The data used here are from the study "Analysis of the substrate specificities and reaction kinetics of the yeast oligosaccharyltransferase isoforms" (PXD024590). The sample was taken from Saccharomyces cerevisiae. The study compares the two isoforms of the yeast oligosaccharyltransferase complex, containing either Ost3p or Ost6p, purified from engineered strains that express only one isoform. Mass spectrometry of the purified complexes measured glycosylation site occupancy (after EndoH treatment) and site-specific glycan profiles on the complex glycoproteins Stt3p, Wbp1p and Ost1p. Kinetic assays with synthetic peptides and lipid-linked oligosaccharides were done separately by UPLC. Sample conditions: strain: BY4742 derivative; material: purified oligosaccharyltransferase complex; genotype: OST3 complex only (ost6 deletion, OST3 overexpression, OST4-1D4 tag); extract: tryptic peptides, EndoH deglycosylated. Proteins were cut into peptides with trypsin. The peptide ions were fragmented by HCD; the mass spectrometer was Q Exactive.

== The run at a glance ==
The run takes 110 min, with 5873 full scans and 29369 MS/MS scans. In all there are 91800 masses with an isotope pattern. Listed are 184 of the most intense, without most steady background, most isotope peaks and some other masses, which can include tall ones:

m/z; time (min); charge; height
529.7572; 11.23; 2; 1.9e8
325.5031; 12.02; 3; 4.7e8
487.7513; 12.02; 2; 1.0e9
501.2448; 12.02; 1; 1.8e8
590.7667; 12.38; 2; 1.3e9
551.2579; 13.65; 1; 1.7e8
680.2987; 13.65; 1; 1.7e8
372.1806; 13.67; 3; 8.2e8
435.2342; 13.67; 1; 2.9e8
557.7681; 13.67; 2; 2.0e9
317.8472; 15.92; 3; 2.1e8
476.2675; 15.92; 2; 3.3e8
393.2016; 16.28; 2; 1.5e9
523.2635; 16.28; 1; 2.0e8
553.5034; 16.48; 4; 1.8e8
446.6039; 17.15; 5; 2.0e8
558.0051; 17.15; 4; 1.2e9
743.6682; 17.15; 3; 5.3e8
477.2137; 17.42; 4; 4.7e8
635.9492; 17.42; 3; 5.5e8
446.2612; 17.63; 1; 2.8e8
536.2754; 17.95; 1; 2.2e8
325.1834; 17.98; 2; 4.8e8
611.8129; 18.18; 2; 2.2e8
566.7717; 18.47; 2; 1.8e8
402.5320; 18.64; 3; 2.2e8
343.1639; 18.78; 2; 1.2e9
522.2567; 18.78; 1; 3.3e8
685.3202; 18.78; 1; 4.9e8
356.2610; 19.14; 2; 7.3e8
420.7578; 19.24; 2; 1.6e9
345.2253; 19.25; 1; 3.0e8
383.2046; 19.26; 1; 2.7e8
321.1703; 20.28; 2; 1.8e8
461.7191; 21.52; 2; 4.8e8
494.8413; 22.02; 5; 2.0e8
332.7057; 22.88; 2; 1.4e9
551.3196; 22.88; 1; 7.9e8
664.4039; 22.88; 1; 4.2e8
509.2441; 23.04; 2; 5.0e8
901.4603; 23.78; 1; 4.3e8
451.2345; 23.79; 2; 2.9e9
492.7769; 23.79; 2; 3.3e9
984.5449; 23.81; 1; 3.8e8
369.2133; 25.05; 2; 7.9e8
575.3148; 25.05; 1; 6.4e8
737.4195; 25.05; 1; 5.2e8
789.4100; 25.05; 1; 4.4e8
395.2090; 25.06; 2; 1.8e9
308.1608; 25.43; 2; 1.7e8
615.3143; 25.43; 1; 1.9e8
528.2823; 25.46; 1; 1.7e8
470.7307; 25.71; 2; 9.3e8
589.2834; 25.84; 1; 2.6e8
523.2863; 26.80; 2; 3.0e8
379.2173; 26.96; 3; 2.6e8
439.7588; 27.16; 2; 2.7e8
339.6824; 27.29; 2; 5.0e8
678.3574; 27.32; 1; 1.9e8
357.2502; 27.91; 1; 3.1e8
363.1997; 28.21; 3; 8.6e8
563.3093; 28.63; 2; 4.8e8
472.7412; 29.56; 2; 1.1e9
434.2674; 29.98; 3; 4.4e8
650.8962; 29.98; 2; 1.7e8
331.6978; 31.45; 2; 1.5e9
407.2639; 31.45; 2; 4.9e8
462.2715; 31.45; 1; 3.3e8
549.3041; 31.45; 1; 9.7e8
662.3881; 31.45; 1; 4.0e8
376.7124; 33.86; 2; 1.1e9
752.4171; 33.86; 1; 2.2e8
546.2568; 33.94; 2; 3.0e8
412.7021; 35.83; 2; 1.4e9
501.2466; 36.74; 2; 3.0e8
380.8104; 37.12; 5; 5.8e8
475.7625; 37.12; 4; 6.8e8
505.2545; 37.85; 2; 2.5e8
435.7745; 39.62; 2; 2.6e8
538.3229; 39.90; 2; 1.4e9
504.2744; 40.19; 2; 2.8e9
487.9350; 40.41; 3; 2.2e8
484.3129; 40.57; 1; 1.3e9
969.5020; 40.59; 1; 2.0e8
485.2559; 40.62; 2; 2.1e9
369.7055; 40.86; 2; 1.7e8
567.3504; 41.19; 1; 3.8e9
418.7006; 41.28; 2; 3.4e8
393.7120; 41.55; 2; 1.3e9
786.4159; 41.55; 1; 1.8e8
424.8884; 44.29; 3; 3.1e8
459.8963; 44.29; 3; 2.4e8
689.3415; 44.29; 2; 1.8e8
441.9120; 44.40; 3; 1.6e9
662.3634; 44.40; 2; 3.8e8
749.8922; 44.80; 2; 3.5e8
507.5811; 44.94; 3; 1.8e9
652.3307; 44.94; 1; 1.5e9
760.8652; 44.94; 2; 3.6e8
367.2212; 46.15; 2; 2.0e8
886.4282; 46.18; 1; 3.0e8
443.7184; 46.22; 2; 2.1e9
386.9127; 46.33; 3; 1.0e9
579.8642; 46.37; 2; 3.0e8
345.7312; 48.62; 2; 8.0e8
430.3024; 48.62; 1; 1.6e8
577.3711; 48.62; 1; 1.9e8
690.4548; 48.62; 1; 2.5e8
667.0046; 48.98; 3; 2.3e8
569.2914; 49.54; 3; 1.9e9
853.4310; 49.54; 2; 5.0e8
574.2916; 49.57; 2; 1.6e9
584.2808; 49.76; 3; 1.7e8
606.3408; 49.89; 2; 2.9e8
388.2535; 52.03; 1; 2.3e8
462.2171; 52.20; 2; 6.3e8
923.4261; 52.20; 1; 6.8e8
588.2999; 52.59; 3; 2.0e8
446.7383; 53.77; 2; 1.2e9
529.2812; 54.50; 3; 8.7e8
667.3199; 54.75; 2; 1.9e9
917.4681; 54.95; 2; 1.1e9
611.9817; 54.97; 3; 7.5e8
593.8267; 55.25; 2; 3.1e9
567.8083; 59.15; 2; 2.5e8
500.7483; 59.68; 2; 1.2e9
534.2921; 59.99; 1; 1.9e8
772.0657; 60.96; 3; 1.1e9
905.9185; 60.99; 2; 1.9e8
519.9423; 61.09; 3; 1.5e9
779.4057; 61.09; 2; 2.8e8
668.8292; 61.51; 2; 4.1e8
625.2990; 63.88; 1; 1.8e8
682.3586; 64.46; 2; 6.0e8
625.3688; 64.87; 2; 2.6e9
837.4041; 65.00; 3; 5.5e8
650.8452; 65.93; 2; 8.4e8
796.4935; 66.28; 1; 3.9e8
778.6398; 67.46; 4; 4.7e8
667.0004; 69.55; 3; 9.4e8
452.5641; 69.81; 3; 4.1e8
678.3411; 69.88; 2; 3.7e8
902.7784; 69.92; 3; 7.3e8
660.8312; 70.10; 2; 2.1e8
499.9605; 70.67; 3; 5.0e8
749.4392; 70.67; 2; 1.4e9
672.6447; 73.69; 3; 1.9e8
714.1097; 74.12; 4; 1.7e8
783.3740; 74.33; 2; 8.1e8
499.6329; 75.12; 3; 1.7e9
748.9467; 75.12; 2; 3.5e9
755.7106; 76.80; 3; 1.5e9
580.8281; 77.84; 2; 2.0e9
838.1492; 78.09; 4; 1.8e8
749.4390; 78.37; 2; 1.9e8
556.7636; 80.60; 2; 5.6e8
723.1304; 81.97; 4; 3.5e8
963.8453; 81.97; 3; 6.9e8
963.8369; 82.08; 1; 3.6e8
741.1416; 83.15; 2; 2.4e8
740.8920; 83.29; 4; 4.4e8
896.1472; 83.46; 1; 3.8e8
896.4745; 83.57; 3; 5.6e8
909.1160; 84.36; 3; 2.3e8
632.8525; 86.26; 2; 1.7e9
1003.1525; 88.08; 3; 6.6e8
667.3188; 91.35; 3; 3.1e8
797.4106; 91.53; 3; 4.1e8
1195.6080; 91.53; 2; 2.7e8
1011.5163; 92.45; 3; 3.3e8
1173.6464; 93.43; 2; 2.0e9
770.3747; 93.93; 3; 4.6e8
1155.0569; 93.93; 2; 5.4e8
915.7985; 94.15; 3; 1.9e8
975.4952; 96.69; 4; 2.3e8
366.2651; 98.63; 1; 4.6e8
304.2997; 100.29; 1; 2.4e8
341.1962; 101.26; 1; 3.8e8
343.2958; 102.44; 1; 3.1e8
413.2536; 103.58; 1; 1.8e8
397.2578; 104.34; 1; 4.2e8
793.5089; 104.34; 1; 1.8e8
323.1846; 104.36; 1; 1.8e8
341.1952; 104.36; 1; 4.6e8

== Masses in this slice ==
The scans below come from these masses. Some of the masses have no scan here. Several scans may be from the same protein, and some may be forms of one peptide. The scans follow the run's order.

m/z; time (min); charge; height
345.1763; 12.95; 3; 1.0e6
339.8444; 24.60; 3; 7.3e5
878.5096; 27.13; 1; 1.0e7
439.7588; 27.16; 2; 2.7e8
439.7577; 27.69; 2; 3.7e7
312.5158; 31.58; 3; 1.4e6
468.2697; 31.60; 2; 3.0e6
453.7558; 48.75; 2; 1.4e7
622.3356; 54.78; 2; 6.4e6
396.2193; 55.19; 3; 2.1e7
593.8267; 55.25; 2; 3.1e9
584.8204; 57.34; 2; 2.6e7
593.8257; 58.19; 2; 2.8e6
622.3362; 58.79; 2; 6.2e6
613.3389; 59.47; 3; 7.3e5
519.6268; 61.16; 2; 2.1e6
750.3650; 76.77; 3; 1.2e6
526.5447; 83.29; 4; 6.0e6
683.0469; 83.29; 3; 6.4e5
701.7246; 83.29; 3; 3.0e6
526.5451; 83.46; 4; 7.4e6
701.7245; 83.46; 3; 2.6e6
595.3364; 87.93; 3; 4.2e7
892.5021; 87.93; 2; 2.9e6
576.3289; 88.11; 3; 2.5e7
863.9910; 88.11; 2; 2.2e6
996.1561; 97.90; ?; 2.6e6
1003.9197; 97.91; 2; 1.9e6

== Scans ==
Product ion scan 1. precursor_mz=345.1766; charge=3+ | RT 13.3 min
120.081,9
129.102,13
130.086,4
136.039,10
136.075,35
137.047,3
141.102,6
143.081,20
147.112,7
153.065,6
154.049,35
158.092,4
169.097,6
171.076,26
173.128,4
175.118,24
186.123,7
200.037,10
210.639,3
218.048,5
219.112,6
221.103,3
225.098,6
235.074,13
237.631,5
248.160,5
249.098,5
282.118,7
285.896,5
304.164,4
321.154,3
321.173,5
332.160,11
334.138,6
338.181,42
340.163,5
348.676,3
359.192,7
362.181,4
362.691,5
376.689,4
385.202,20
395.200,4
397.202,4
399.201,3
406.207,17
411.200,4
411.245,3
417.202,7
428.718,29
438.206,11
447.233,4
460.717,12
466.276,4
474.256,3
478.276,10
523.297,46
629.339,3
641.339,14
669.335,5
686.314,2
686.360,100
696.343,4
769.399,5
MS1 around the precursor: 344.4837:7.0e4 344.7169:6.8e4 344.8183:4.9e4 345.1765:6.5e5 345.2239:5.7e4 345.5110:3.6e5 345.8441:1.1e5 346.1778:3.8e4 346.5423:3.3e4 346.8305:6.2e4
Matches:
- LSM[+15.9949]YK[+57.0215]YR | 0.75
Peak assignments: y4 686.360, y3 523.297, y2 338.181, imm. Y 136.075, y6-CH4SO 2+ 428.718, y1 175.118, y5-CH4SO 2+ 385.202, internal SM[+15.9949] 235.074, y6 2+ 460.717, y5 2+ 417.202, y4-NH3 669.335, b5-NH3 2+ 340.163, y5-CH4SO 769.399, b5 696.343, y1-NH3 158.092, a2 173.128, b5 2+ 348.676, y2-NH3 321.154

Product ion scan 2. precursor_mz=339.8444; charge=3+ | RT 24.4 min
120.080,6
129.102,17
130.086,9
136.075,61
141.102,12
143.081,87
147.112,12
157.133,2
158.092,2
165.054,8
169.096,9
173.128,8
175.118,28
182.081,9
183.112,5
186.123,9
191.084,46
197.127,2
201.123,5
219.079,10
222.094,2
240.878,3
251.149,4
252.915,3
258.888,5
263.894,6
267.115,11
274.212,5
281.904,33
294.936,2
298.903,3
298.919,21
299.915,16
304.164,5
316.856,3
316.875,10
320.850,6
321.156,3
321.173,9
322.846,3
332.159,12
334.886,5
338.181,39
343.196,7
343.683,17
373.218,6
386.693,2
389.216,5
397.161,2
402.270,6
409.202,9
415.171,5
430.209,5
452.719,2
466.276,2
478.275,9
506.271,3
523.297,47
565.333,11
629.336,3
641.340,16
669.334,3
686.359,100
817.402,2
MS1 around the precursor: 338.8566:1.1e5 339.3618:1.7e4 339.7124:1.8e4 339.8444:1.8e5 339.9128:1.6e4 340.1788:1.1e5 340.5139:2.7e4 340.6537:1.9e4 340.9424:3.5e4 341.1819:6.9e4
Matches:
- LSMYK[+57.0215]YR | 0.75
Peak assignments: y4 686.359, imm. Y 136.075, y3 523.297, internal SM-CO 191.084, y2 338.181, y1 175.118, y4 2+ 343.683, b3 332.159, internal SM 219.079, y5 2+ 409.202, a2 173.128, a3 304.164, b2 201.123, b2-H2O 183.112, y2-NH3 321.156, y3-NH3 506.271, y4-NH3 669.334, y1-NH3 158.092, y6 2+ 452.719, y5 817.402

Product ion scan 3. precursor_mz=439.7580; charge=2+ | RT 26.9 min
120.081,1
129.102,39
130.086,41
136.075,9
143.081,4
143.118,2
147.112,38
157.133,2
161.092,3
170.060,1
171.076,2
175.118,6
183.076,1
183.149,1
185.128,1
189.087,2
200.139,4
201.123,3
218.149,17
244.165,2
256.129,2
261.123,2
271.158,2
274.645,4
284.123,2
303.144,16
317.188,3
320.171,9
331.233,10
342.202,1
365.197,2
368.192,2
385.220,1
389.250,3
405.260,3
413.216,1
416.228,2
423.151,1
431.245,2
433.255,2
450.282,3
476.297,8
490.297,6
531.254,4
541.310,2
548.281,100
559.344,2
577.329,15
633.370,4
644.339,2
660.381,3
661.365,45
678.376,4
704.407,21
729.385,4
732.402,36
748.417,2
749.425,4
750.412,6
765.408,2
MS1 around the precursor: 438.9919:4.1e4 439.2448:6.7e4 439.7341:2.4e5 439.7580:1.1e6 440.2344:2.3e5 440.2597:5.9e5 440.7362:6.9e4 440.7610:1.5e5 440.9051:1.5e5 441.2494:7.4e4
Matches:
- YRIDLAK | 0.99
Peak assignments: b4 548.281, b5 661.365, y1-NH3 130.086, y1-H2O 129.102, y1 147.112, b6 732.402, a6 704.407, y2 218.149, b2-NH3 303.144, y3 331.233, imm. Y 136.075, b2 320.171, b4-NH3 531.254, b4 2+ 274.645, a5 633.370, y2-H2O 200.139, y2-NH3 201.123, a3 405.260, b3 433.255, y5 559.344, b5-NH3 644.339, internal LA-CO 157.133, precursor-NH3 2+ 431.245, b3-NH3 416.228, internal LA 185.128, internal RID 385.220, internal IDL 342.202

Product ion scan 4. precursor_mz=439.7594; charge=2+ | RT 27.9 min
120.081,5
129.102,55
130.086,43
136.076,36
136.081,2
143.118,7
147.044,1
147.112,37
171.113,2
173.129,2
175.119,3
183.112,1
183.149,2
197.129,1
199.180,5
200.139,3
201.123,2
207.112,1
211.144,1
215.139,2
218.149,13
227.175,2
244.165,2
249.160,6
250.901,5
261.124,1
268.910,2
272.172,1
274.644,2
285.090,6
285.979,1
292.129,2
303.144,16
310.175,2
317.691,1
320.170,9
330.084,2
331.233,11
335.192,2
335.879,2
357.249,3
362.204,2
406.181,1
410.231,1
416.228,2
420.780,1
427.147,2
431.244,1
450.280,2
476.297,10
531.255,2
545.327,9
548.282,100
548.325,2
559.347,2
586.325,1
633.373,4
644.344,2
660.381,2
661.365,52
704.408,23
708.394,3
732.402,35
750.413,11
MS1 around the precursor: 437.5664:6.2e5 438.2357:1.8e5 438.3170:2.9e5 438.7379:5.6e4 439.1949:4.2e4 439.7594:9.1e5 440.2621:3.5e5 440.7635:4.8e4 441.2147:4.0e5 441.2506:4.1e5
Same precursor as scan 3. Recurring here: that scan's b4, b4 2+, b5, b6, y1, y2, y3 and y5.
Matches:
- YRIDLAK | 0.80
Peak assignments: b4 548.282, y1-H2O 129.102, b5 661.365, y1-NH3 130.086, y1 147.112, imm. Y 136.076, b6 732.402, a6 704.408, b2-NH3 303.144, y2 218.149, y3 331.233, b2 320.170, a5 633.373, y2-H2O 200.139, b4-NH3 531.255, y2-NH3 201.123, b4 2+ 274.644, b3-NH3 416.228, y5 559.347, b5-NH3 644.344, precursor-NH3 2+ 431.244

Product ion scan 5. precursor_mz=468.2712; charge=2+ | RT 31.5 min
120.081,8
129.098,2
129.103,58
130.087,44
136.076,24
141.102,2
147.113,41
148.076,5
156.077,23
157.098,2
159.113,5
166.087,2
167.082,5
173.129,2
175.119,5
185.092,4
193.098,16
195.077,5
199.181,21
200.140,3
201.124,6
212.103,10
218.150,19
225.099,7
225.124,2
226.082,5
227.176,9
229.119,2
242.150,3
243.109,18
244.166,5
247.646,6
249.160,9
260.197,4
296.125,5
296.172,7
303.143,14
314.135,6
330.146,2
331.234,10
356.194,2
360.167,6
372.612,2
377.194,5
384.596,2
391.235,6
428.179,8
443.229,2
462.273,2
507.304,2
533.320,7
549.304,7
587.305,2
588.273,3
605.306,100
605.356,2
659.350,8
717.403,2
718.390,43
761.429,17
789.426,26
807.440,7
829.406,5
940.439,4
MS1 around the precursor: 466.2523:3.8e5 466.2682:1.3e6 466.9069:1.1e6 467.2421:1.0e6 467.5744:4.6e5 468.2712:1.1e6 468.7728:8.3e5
Against scan 3, this peptide measures about 57.03 Da heavier. Recurring here: that scan's y1, y2 and y3. Shifted by that mass: scan 3's b2 to 377.194, b4 to 605.306, b5 to 718.390, b6 to 789.426.
Matches:
- [+57.0215]-YRIDLAK | 0.70
Peak assignments: b4 605.306, y1-H2O 129.103, y1-NH3 130.087, b5 718.390, y1 147.113, b6 789.426, imm. Y 136.076, y2 218.150, a6 761.429, a1 193.098, y3 331.234, y2-NH3 201.124, b2-NH3 360.167, b2 377.194, b4-NH3 588.273, y2-H2O 200.140, internal ID 229.119

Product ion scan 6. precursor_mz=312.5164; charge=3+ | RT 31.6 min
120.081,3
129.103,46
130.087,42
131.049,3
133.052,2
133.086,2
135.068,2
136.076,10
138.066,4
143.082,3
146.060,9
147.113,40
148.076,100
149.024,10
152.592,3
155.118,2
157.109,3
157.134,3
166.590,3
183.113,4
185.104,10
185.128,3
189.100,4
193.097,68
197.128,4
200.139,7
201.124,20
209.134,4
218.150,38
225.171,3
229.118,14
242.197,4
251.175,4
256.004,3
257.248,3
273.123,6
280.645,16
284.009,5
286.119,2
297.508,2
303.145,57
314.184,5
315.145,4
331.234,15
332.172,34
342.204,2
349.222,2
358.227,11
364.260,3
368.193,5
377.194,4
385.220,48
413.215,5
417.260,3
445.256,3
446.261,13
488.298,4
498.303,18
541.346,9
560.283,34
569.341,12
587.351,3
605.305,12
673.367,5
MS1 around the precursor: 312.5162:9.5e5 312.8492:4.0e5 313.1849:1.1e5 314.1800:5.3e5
Relative to scan 3, this peptide measures about 57.03 Da heavier. Recurring here: scan 3's y1, y2 and y3. Moved by the same mass: that scan's b2 to 377.194, b4 to 605.305.
Matches:
- [+57.0215]-YRIDLAK | 0.90
Peak assignments: a1 193.097, internal RID 385.220, y1-H2O 129.103, y1-NH3 130.087, y1 147.113, y2 218.150, y2-NH3 201.124, internal RIDL 498.303, y3 331.234, y4 446.261, b4 605.305, y6 2+ 358.227, imm. Y 136.076, y2-H2O 200.139, b2 2+ 189.100, b2 377.194, y6-H2O 2+ 349.222, internal IDL 342.204

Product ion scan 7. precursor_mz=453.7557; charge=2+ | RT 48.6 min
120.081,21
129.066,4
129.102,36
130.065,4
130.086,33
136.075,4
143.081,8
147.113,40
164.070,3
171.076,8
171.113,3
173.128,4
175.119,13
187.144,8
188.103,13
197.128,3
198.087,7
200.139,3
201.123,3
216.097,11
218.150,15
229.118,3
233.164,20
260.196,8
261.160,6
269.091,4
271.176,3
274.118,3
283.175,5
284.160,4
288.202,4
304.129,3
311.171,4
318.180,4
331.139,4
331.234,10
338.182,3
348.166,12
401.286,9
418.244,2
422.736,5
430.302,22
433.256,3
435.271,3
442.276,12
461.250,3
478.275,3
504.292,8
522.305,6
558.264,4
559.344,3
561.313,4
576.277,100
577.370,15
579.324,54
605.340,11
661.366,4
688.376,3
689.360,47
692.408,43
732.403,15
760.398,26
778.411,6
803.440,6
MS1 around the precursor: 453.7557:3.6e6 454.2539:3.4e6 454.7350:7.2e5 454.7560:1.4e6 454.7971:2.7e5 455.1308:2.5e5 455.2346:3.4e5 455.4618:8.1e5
Against scan 3, the neutral mass is about 28.00 Da heavier. Shared peaks include that scan's y1, y2, y3 and y5. Shifted by that mass: that scan's b2 to 348.166, b3 to 461.250, b4 to 576.277, b5 to 689.360, b6 to 760.398.
Matches:
- [+27.9949]-YRIDLAK | 0.80
Peak assignments: b4 576.277, b5 689.360, y1 147.113, y1-H2O 129.102, y1-NH3 130.086, b6 760.398, a6 732.403, y2 218.150, b2 348.166, y3 331.234, imm. Y 136.075, b2-NH3 331.139, a5 661.366, b4-H2O 558.264, a1 164.070, y2-NH3 201.123, y2-H2O 200.139, b3 461.250, y5 559.344, internal ID 229.118, a3 433.256

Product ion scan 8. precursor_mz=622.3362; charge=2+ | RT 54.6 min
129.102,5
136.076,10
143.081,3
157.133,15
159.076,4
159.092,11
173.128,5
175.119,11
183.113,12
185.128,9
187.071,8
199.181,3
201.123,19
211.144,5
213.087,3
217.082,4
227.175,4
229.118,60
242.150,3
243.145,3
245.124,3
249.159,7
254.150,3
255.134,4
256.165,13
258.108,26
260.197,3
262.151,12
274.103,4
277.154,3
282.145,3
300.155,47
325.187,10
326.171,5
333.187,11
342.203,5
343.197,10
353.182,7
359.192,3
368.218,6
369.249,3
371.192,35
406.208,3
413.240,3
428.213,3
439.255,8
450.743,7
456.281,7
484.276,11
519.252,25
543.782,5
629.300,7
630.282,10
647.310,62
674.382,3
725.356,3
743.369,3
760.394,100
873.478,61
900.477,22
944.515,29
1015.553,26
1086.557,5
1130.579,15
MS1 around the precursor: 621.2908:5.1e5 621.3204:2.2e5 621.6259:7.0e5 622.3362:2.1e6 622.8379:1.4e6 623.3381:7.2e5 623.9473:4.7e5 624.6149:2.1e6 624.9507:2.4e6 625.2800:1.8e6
Matches:
- LDAALLQE[+57.0215]ASR | 0.90
Peak assignments: y6 760.394, y5 647.310, y7 873.478, b2 229.118, b3 300.155, b4 371.192, y8 944.515, y9 1015.553, internal E[+57.0215]A 258.108, y4 519.252, a2 201.123, y10 1130.579, internal AL-CO 157.133, internal AAL 256.165, y2 262.151, y3 333.187, y1 175.119, b5 484.276, y5-NH3 630.282, a4 343.197, internal AL 185.128, internal DA 187.071, a5 456.281, y5-H2O 629.300, b4-H2O 353.182, internal LL 227.175, internal AS 159.076, internal LL-CO 199.181, internal LQE[+57.0215] 428.213, internal AALL 369.249, internal LQ 242.150, y6-NH3 743.369, internal AA 143.081, y2-NH3 245.124, b3-H2O 282.145

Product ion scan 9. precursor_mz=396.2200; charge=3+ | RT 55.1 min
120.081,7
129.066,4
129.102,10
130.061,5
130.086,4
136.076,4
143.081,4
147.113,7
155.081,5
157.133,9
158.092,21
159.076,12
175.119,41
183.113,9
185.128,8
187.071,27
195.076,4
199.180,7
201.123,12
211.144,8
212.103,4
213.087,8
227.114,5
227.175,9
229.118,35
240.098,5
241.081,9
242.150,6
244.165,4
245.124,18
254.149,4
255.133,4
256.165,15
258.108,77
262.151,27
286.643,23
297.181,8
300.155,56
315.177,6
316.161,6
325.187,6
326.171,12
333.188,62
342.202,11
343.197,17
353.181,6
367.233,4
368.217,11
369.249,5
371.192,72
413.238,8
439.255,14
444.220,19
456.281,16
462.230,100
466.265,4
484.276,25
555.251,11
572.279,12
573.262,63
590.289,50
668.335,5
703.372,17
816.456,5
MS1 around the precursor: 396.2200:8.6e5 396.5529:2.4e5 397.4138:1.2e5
Against scan 8, the neutral mass is about 57.02 Da lighter. Shared peaks include that scan's b2, b3, b4, b5, y1, y2 and y3. Moved by the same mass: that scan's y4 to 462.230, y5 to 590.289, y6 to 703.372, y7 to 816.456.
Matches:
- LDAALLQEASR | 0.99
Peak assignments: y4 462.230, internal QE 258.108, b4 371.192, y5-NH3 573.262, y3 333.188, b3 300.155, y5 590.289, y1 175.119, b2 229.118, y2 262.151, internal DA 187.071, b5 484.276, y5-H2O 2+ 286.643, y1-NH3 158.092, y4-H2O 444.220, y2-NH3 245.124, a4 343.197, y6 703.372, a5 456.281, internal AAL 256.165, a2 201.123, y5-H2O 572.279, internal AS 159.076, internal LL 227.175, internal AL-CO 157.133, internal AL 185.128, internal LL-CO 199.180, y3-H2O 315.177, y3-NH3 316.161, internal LQ 242.150, b4-H2O 353.181, internal QE-H2O 240.098, internal AALL 369.249, y7 816.456, b5-H2O 466.265, internal AA 143.081

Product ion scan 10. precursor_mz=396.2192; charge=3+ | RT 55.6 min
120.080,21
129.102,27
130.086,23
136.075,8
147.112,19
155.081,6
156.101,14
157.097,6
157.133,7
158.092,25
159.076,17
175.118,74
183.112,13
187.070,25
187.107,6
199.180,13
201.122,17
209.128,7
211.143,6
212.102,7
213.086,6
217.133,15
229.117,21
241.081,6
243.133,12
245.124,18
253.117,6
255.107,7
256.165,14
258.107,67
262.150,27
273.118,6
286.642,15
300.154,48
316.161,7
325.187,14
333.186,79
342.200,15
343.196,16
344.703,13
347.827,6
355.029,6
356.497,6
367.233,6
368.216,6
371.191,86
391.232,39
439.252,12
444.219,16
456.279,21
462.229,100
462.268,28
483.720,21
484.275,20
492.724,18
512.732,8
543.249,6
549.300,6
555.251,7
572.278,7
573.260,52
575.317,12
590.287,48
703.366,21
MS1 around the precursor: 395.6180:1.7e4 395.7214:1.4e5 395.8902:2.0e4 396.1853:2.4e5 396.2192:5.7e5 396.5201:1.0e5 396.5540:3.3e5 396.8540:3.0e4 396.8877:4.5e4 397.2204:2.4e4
The same precursor as scan 9. Shared peaks include that scan's b4, b5, y1, y2, y3, y4, y5 and y6.
Matches:
- LDAALLQEASR | 0.99
Peak assignments: y4 462.229, b4 371.191, y3 333.186, y1 175.118, internal QE 258.107, y5-NH3 573.260, b3 300.154, y5 590.287, y2 262.150, y1-NH3 158.092, internal DA 187.070, y6 703.366, b2 229.117, a5 456.279, b5 484.275, y2-NH3 245.124, internal AS 159.076, a2 201.122, a4 343.196, y4-H2O 444.219, y5-H2O 2+ 286.642, internal AAL 256.165, y3-NH3 316.161, y5-H2O 572.278

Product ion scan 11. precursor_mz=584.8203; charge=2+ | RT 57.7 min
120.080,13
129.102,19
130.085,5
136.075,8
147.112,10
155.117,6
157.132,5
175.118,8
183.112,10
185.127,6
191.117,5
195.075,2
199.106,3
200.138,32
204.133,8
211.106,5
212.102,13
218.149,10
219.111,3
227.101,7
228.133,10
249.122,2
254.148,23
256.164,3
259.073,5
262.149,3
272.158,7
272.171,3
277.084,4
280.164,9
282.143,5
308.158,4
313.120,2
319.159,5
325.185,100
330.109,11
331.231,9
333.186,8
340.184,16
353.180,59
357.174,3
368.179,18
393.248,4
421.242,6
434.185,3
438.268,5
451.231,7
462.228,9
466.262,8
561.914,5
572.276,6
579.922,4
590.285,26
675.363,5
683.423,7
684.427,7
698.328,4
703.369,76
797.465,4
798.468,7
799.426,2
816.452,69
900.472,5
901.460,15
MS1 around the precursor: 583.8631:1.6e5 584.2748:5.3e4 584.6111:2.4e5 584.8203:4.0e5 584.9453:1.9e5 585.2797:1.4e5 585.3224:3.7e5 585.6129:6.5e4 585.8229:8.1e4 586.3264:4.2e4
Relative to scan 10, the neutral mass is about 18.01 Da lighter. Shared peaks include that scan's y1, y2, y3, y4, y5 and y6. Moved by the same mass: scan 10's b2 to 211.106, b3 to 282.143, b4 to 353.180, b5 to 466.262.
Matches:
- LD[-18.0106]AALLQEASR | 0.85
Peak assignments: a4 325.185, y6 703.369, y7 816.452, b4 353.180, y5 590.285, a3 254.148, a2 183.112, y4 462.228, y3 333.186, y1 175.118, b5 466.262, internal AL 185.127, y5-H2O 572.276, b3 282.143, internal AL-CO 157.132, a5 438.268, b2 211.106, internal AAL 256.164, y2 262.149, y7-NH3 799.426

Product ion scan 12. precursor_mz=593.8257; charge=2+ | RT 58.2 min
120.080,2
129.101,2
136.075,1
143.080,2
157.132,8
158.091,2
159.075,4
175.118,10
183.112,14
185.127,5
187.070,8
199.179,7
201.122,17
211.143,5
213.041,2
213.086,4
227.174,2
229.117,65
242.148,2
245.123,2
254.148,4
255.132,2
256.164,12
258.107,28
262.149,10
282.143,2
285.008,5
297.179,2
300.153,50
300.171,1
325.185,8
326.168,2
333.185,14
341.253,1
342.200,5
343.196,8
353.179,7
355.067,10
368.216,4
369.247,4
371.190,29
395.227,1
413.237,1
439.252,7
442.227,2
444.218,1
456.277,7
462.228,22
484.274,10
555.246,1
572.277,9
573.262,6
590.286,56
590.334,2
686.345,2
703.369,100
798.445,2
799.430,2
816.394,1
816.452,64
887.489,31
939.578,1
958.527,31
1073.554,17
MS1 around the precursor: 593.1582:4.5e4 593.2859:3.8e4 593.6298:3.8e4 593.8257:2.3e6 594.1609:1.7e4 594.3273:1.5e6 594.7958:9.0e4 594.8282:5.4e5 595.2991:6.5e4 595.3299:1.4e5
Same neutral mass as scan 10, in a different charge state, but 3 min later. Shared peaks include that scan's b4, b5, y1, y2, y3, y4, y5 and y6.
Matches:
- LDAALLQEASR | 0.99
Peak assignments: y6 703.369, b2 229.117, y7 816.452, y5 590.286, b3 300.153, y8 887.489, y9 958.527, b4 371.190, internal QE 258.107, y4 462.228, y10 1073.554, a2 201.122, y3 333.185, internal AAL 256.164, y1 175.118, b5 484.274, y2 262.149, y5-H2O 572.277, internal DA 187.070, a4 343.196, internal AL-CO 157.132, b4-H2O 353.179, a5 456.277, internal LL-CO 199.179, y5-NH3 573.262, internal AL 185.127, internal AS 159.075, internal AALL 369.247, internal LL 227.174, y7-NH3 799.430, internal LQ 242.148, b3-H2O 282.143, y1-NH3 158.091, y2-NH3 245.123, y7-H2O 798.445, internal LQEA 442.227, y6-NH3 686.345, internal AA 143.080, y4-H2O 444.218

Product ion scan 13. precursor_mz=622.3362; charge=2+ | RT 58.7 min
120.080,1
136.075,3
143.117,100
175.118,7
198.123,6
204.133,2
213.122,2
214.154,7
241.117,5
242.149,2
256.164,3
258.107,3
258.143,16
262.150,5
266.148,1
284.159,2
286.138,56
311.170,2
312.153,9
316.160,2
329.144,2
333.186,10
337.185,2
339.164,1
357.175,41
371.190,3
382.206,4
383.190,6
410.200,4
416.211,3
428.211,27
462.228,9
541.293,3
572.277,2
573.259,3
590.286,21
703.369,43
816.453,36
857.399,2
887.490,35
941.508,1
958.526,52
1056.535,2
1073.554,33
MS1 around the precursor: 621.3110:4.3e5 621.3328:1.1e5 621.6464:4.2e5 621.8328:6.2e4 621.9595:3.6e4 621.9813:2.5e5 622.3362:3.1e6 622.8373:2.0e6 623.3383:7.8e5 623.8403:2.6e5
Same precursor as scan 8, but 4 min later. A modification may sit on another residue here, which would move the fragments between the two sites. Shared peaks include scan 8's y1, y2 and y3.
Matches:
- [+57.0215]-LDAALLQEASR | 0.80
Peak assignments: a1 143.117, b2 286.138, y9 958.526, y6 703.369, b3 357.175, y7 816.453, y8 887.490, y10 1073.554, b4 428.211, y5 590.286, a2 258.143, y3 333.186, y4 462.228, internal LQ-CO 214.154, y1 175.118, y2 262.150, b4-H2O 410.200, internal QE 258.107, y5-NH3 573.259, b5 541.293, internal AAL 256.164, internal LQE 371.190, internal LQ 242.149, y5-H2O 572.277, y3-NH3 316.160, internal QEA 329.144, y10-NH3 1056.535, b3-H2O 339.164, y9-NH3 941.508

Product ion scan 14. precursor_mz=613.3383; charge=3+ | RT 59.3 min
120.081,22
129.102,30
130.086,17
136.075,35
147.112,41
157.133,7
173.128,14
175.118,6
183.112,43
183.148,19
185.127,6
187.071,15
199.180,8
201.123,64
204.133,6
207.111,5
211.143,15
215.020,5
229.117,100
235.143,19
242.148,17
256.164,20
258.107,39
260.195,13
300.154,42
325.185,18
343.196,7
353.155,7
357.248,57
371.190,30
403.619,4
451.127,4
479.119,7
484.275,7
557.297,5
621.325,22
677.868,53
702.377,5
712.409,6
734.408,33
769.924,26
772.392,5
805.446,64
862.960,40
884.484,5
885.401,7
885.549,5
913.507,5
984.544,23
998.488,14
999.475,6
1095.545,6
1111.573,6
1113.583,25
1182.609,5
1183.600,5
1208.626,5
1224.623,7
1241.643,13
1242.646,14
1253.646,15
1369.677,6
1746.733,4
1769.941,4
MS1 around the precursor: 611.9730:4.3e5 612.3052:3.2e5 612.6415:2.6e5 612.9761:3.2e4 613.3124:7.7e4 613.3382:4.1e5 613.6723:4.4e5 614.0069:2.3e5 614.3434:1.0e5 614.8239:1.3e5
Compared with scan 8, the neutral mass is about 594.34 Da heavier. Recurring here: scan 8's b2, b3, b4 and b5. Shifted by that mass: scan 8's y4 to 1113.583 (y10 here), y5 to 1241.643 (y11 here).
Matches:
- LDAALLQEASRSPEPIK | 0.99
Peak assignments: b2 229.117, a2 201.123, y15 2+ 805.446, y3 357.248, y12 2+ 677.868, b3 300.154, y1 147.112, y16 2+ 862.960, internal QE 258.107, y13 2+ 734.408, y1-H2O 129.102, b4 371.190, y14 2+ 769.924, y10 1113.583, y9 984.544, y11 2+ 621.325, internal AAL 256.164, internal PI-CO 183.148, y1-NH3 130.086, internal LQ 242.148, internal DA 187.071, internal PI 211.143, y11 iso1 1242.646, y11 1241.643, y2 260.195, internal AL-CO 157.133, y11-NH3 1224.623, a4 343.196, b5 484.275, internal AL 185.127, y10 2+ 557.297, y8 913.507

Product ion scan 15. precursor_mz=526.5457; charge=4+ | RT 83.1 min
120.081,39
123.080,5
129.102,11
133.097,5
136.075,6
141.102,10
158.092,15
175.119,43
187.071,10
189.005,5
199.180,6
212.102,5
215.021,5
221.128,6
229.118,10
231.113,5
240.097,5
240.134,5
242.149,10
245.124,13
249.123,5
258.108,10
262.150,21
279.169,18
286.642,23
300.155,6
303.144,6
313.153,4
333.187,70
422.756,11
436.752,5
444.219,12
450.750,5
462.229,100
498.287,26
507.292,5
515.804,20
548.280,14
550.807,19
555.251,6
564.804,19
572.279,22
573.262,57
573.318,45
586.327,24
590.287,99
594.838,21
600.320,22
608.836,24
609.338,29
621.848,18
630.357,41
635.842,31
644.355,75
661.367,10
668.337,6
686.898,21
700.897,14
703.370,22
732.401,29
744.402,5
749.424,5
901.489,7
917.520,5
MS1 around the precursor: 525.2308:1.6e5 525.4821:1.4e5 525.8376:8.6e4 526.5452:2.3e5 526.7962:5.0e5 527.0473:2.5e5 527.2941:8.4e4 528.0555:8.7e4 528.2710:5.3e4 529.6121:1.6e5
Against scan 8, this peptide measures about 859.50 Da heavier. Shared peaks include that scan's y1, y2 and y3.
Matches:
- YRIDLAK[+57.0215]LDAALLQEASR | 0.90
Peak assignments: y4 462.229, y5 590.287, b11 2+ 644.355, y3 333.187, y5-NH3 573.262, b9 2+ 573.318, y1 175.119, b11-NH3 2+ 635.842, b10 2+ iso1 609.338, b6 732.401, b10 2+ 608.836, y5-H2O 2+ 286.642, y6 703.370, y5-H2O 572.279, b10-NH3 2+ 600.320, y2 262.150, b8 2+ 515.804, b9-NH3 2+ 564.804, y1-NH3 158.092, b4 548.280, b12 2+ 700.897, y2-NH3 245.124, y4-H2O 444.219, internal QE 258.108, b5 661.367, internal ID 229.118, internal DA 187.071, internal LQ 242.149, imm. Y 136.075, internal DLA 300.155, b2-NH3 303.144, b7-NH3 2+ 450.750, b7 917.520, internal QE-H2O 240.097, b8-NH3 2+ 507.292

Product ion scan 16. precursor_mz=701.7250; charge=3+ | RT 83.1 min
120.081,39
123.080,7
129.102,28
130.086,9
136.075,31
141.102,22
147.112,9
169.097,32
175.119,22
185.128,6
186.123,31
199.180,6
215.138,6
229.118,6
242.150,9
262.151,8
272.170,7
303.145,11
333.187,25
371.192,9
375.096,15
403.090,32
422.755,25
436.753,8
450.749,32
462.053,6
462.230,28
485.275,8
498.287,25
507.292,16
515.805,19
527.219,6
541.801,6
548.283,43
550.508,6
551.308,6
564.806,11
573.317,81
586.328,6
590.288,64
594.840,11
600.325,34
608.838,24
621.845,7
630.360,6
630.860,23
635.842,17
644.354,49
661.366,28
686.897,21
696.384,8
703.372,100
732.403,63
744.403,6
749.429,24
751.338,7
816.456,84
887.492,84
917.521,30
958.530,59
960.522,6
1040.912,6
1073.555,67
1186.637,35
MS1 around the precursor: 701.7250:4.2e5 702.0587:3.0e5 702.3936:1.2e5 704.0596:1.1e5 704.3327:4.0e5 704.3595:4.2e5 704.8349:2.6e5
The same neutral mass as scan 15, at another charge and at about the same time. The peaks in common include scan 15's b10 2+, b11 2+, y1, y2, y3, y4, y5 and y6.
Matches:
- YRIDLAK[+57.0215]LDAALLQEASR | 0.90
Peak assignments: y6 703.372, y7 816.456, y8 887.492, b9 2+ 573.317, y10 1073.555, y5 590.288, b6 732.403, y9 958.530, b11 2+ 644.354, b4 548.283, y11 1186.637, b10-NH3 2+ 600.325, b7-NH3 2+ 450.749, imm. Y 136.075, b7 917.521, b5 661.366, y4 462.230, y3 333.187, b10 2+ 608.838, y1 175.119, b8 2+ 515.805, b11-NH3 2+ 635.842, b8-NH3 2+ 507.292, b9-NH3 2+ 564.806, b2-NH3 303.145, internal LQ 242.150, internal LQE 371.192, y2 262.151, internal LA 185.128, internal ID 229.118

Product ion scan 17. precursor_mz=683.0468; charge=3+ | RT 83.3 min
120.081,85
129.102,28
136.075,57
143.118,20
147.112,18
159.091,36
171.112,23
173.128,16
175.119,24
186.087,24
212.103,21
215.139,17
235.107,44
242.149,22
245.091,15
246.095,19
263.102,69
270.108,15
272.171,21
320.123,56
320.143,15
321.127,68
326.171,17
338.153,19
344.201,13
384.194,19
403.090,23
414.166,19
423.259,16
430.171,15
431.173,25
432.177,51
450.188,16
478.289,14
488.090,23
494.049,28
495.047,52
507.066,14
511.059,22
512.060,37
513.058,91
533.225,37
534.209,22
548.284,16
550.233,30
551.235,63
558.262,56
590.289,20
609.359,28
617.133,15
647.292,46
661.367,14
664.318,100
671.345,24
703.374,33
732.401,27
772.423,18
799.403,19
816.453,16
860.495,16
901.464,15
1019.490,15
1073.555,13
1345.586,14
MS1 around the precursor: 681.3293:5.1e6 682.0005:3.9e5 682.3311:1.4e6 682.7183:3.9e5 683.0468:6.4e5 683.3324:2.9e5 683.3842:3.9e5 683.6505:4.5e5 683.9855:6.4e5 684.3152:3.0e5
Matches:
- YRIDLAKLDAALLQEASR at M+1 | 0.90
Peak assignments: imm. Y 136.075, y6 703.374, b6 732.401, y1 175.119, y5 590.289, b7 860.495, b4 548.284, y7 816.453, b5 661.367, b8-H2O 2+ 478.289, y10 1073.555

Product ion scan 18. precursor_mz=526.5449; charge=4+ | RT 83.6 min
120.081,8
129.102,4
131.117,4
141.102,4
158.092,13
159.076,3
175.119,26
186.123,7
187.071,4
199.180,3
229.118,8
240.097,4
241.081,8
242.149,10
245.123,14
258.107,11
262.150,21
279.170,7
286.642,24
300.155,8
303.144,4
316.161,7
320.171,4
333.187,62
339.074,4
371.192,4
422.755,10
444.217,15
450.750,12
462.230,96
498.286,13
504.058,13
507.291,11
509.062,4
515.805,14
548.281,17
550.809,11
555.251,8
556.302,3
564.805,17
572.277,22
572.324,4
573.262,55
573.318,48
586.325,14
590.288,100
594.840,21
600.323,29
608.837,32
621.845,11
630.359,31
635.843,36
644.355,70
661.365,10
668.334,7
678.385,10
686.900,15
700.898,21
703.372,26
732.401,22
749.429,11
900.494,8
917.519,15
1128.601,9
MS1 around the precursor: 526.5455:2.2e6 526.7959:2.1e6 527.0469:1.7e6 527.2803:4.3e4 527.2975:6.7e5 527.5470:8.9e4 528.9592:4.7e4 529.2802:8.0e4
Same neutral mass as scan 16, in a different charge state and at about the same time. Shared peaks include scan 16's b10 2+, b11 2+, y1, y2, y3, y4, y5 and y6.
Matches:
- YRIDLAK[+57.0215]LDAALLQEASR | 0.90
Peak assignments: y5 590.288, y4 462.230, b11 2+ 644.355, y3 333.187, y5-NH3 573.262, b9 2+ 573.318, b11-NH3 2+ 635.843, b10 2+ 608.837, b10-NH3 2+ 600.323, y1 175.119, y6 703.372, y5-H2O 2+ 286.642, y5-H2O 572.277, b6 732.401, y2 262.150, b12 2+ 700.898, b9-NH3 2+ 564.805, b4 548.281, y4-H2O 444.217, b7 917.519, b8 2+ 515.805, y2-NH3 245.123, y1-NH3 158.092, b7-NH3 2+ 450.750, b8-NH3 2+ 507.291, internal QE 258.107, b5 661.365, internal LQ 242.149, b9-NH3 1128.601, internal DLA 300.155, b7-NH3 900.494, internal ID 229.118, y3-NH3 316.161, b2-NH3 303.144, internal DA 187.071, internal LQE 371.192, b2 320.171, internal QE-H2O 240.097, internal AS 159.076

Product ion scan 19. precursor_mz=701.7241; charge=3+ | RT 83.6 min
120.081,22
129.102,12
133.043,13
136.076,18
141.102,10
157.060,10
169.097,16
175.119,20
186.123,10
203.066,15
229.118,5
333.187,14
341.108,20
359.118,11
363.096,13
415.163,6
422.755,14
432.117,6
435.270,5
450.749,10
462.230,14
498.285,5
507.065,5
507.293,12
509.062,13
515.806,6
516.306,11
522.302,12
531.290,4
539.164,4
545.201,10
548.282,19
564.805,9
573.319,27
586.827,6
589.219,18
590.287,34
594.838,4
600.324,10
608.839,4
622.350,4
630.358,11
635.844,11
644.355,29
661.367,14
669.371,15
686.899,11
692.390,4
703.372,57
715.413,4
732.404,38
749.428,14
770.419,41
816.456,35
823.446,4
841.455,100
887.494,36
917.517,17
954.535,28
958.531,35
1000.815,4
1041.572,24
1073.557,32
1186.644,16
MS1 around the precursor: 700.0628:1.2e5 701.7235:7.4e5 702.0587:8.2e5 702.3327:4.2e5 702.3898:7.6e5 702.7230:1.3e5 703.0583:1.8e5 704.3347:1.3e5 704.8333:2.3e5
The same neutral mass as scan 18, in a different charge state and at about the same time. Recurring here: that scan's b9 2+, b10 2+, b11 2+, y1, y3, y4, y5 and y6.
Matches:
- YRIDLAK[+57.0215]LDAALLQEASR | 0.90
Peak assignments: y6 703.372, b6 732.404, y8 887.494, y9 958.531, y7 816.456, y5 590.287, y10 1073.557, b11 2+ 644.355, b9 2+ 573.319, y1 175.119, b4 548.282, imm. Y 136.076, b7 917.517, y11 1186.644, y4 462.230, y3 333.187, b5 661.367, b8-NH3 2+ 507.293, b11-NH3 2+ 635.844, b10-NH3 2+ 600.324, b7-NH3 2+ 450.749, b9-NH3 2+ 564.805, b8 2+ 515.806, internal ID 229.118, b10 2+ 608.839, b12-NH3 2+ 692.390

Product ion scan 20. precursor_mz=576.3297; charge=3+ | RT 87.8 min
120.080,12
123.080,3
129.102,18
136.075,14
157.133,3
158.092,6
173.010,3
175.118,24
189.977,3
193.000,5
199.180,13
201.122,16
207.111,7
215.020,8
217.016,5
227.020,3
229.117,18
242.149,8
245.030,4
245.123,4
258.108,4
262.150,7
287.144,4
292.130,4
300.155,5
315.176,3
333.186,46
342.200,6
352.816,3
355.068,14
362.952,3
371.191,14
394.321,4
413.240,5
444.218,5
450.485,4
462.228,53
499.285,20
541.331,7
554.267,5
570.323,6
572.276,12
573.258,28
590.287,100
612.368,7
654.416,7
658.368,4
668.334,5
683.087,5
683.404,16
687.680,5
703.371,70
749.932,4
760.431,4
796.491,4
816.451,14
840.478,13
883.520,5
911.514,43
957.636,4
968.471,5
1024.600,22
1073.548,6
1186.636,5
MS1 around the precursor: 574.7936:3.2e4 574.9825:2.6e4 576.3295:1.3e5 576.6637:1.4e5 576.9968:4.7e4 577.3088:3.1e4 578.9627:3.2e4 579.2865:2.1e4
Against scan 19, the neutral mass is about 376.18 Da lighter. The peaks in common include scan 19's y1, y3, y4, y5, y6, y7, y10 and y11. Shifted by that mass: scan 19's b7 to 541.331 (b5 here).
Matches:
- IDLAKLDAALLQEASR | 0.99
Peak assignments: y5 590.287, y6 703.371, y4 462.228, y3 333.186, b9 911.514, y5-NH3 573.258, y1 175.118, b10 1024.600, b2 229.117, a2 201.122, y7 816.451, internal LQE 371.191, b8 840.478, y5-H2O 572.276, internal LQ 242.149, b5 541.331, b6 654.416, y2 262.150, y10 1073.548, y1-NH3 158.092, precursor-H2O 3+ 570.323, b3 342.200, y4-H2O 444.218, a9 883.520, y11 1186.636, internal DLA 300.155, b4 413.240, internal QE 258.108, y14 2+ 749.932, y2-NH3 245.123, y3-H2O 315.176

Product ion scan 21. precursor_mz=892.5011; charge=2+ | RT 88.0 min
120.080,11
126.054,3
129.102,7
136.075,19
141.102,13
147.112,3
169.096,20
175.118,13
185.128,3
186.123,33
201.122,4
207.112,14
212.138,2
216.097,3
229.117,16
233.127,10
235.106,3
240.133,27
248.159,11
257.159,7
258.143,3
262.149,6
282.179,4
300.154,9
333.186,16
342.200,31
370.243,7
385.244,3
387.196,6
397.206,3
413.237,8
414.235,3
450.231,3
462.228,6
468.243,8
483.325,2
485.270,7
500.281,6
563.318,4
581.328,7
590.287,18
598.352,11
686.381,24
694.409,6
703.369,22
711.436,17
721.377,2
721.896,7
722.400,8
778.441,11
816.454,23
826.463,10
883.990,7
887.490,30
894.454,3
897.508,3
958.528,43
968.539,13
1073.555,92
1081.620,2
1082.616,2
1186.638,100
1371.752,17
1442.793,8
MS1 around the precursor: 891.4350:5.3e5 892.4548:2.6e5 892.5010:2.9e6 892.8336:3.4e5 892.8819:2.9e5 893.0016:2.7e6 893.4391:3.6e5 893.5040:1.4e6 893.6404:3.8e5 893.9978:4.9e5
Relative to scan 20, this peptide measures about 57.02 Da heavier. The peaks in common include scan 20's y2, y3, y4, y5, y6, y7, y10 and y11. Moved by the same mass: that scan's b5 to 598.352, b6 to 711.436, b8 to 897.508, b9 to 968.539, b10 to 1081.620.
Matches:
- IDLAK[+57.0215]LDAALLQEASR | 0.90
Peak assignments: y11 1186.638, y10 1073.555, y9 958.528, b3 342.200, y8 887.490, y12 2+ 686.381, y7 816.454, y6 703.369, y5 590.287, b6 711.436, y12 1371.752, b2 229.117, y3 333.186, y1 175.118, b9 968.539, y14 2+ 778.441, b5 598.352, b7 826.463, internal DLA 300.154, b4 413.237, y13 1442.793, y13 2+ iso1 722.400, internal LAK[+57.0215] 370.243, internal AK[+57.0215] 257.159, y13 2+ 721.896, b5-NH3 581.328, precursor-NH3 2+ 883.990, internal DLAK[+57.0215] 485.270, y2 262.149, y4 462.228, b6-NH3 694.409, a2 201.122, internal LA 185.128, b8 897.508, internal K[+57.0215]LD 414.235, a4 385.244, b10 iso1 1082.616, b10 1081.620, internal LAK[+57.0215]L 483.325

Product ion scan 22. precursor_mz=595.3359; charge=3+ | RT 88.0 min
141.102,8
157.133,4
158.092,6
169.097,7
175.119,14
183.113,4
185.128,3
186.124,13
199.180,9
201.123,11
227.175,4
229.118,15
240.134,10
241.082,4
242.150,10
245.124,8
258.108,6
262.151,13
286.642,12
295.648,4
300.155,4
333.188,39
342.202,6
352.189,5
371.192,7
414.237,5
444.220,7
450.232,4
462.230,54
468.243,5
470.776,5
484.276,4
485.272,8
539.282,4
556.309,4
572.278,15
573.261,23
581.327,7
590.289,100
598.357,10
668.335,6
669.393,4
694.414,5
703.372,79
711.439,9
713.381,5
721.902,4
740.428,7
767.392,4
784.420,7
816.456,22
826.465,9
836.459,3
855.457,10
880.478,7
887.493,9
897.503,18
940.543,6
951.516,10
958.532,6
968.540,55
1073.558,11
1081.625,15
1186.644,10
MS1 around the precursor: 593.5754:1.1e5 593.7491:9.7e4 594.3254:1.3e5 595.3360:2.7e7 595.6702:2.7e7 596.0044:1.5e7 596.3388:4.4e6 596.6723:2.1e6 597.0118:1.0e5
Same neutral mass as scan 21, at another charge and at about the same time. Recurring here: scan 21's y5, y6, y7, y8, y9, y10, y11 and y13 2+.
Matches:
- IDLAK[+57.0215]LDAALLQEASR | 0.75
Peak assignments: y5 590.289, y6 703.372, b9 968.540, y4 462.230, y3 333.188, y5-NH3 573.261, y7 816.456, b8 897.503, b2 229.118, b10 1081.625, y5-H2O 572.278, y1 175.119, y2 262.151, y5-H2O 2+ 286.642, y10 1073.558, a2 201.123, b9-NH3 951.516, internal LQ 242.150, y11 1186.644, b5 598.357, b6 711.439, internal LL-CO 199.180, y8 887.493, b7 826.465, internal DLAK[+57.0215] 485.272, y2-NH3 245.124, b8-NH3 880.478, y4-H2O 444.220, internal LQE 371.192, b5-NH3 581.327, y1-NH3 158.092, internal QE 258.108, y9 958.532, b3 342.202, a9 940.543, b6-NH3 694.414, y6 2+ 352.189, y13-NH3 2+ 713.381, internal K[+57.0215]LD 414.237, internal LL 227.175, y5 2+ 295.648, internal LA-CO 157.133, internal DLA 300.155, internal LLQE 484.276, y13 2+ 721.902, internal LA 185.128

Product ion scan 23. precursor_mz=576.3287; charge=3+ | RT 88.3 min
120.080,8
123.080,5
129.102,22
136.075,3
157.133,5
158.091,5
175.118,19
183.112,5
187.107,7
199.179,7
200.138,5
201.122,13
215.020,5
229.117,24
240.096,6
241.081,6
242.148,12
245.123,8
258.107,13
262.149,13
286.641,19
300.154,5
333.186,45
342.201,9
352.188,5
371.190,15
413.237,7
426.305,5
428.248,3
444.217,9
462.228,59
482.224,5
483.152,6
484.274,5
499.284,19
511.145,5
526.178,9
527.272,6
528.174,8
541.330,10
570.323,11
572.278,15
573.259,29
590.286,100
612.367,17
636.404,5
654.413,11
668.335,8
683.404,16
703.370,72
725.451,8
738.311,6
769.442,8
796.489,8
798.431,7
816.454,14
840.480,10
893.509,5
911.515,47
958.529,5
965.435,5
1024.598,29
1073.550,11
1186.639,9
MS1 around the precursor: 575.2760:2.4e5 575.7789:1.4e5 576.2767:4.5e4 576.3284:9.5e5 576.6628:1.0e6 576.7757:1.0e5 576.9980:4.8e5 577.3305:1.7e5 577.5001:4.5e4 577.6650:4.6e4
Same precursor as scan 20. Recurring here: that scan's y2, y3, y4, y5, y6, y7, y10 and y11.
Matches:
- IDLAKLDAALLQEASR | 0.99
Peak assignments: y5 590.286, y6 703.370, y4 462.228, b9 911.515, y3 333.186, y5-NH3 573.259, b10 1024.598, b2 229.117, y1 175.118, y5-H2O 2+ 286.641, internal LQE 371.190, y5-H2O 572.278, y7 816.454, y2 262.149, internal QE 258.107, a2 201.122, internal LQ 242.148, precursor-H2O 3+ 570.323, y10 1073.550, b6 654.413, b8 840.480, b5 541.330, b3 342.201, y4-H2O 444.217, y11 1186.639, b7 769.442, y2-NH3 245.123, y15-H2O 2+ 798.431, b4 413.237, internal QE-H2O 240.096, internal LAKL 426.305, y1-NH3 158.091, internal DLA 300.154, y6 2+ 352.188, internal AK 200.138, b6-H2O 636.404, y9 958.529, internal LLQE 484.274, b9-H2O 893.509, internal DLAK 428.248

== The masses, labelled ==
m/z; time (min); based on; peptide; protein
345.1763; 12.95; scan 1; LSM[+15.9949]YK[+57.0215]YR (uncertain); SWP1, if the peptide is right
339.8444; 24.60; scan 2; LSMYK[+57.0215]YR (uncertain); SWP1, if the peptide is right
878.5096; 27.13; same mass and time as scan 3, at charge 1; YRIDLAK; SWP1
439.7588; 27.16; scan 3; YRIDLAK; SWP1
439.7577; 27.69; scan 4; YRIDLAK (uncertain); SWP1, if the peptide is right
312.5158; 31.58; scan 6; [+57.0215]-YRIDLAK; SWP1
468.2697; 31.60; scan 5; [+57.0215]-YRIDLAK (uncertain); SWP1, if the peptide is right
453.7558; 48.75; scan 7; [+27.9949]-YRIDLAK (uncertain); SWP1, if the peptide is right
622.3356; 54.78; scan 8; LDAALLQE[+57.0215]ASR; SWP1
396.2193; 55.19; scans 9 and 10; LDAALLQEASR; SWP1
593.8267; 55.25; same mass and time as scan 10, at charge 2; LDAALLQEASR; SWP1
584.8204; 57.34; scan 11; LD[-18.0106]AALLQEASR; SWP1
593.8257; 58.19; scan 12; LDAALLQEASR; SWP1
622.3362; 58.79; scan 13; [+57.0215]-LDAALLQEASR (uncertain); SWP1, if the peptide is right
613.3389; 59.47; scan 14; LDAALLQEASRSPEPIK; SWP1
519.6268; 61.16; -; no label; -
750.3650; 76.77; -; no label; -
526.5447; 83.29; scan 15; YRIDLAK[+57.0215]LDAALLQEASR; SWP1
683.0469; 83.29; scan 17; YRIDLAKLDAALLQEASR at M+1; SWP1
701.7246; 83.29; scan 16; YRIDLAK[+57.0215]LDAALLQEASR; SWP1
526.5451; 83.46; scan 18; YRIDLAK[+57.0215]LDAALLQEASR; SWP1
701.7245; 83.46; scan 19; YRIDLAK[+57.0215]LDAALLQEASR; SWP1
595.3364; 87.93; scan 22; IDLAK[+57.0215]LDAALLQEASR (uncertain); SWP1, if the peptide is right
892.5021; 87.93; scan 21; IDLAK[+57.0215]LDAALLQEASR; SWP1
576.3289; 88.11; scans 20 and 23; IDLAKLDAALLQEASR; SWP1
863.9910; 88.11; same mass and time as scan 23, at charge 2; IDLAKLDAALLQEASR; SWP1
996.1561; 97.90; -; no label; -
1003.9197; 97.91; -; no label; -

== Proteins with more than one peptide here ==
- Scans 3, 6, 8, 9, 10, 11, 12, 14, 15, 16, 17, 18, 19, 20, 21 and 23: 5 peptides of Dolichyl-diphosphooligosaccharide--protein glycosyltransferase subunit SWP1 (SWP1, Q02795). These scans cover residues 111-134 of its 286 residues. Scans 1, 2, 4, 5, 7, 13 and 22 may belong here too.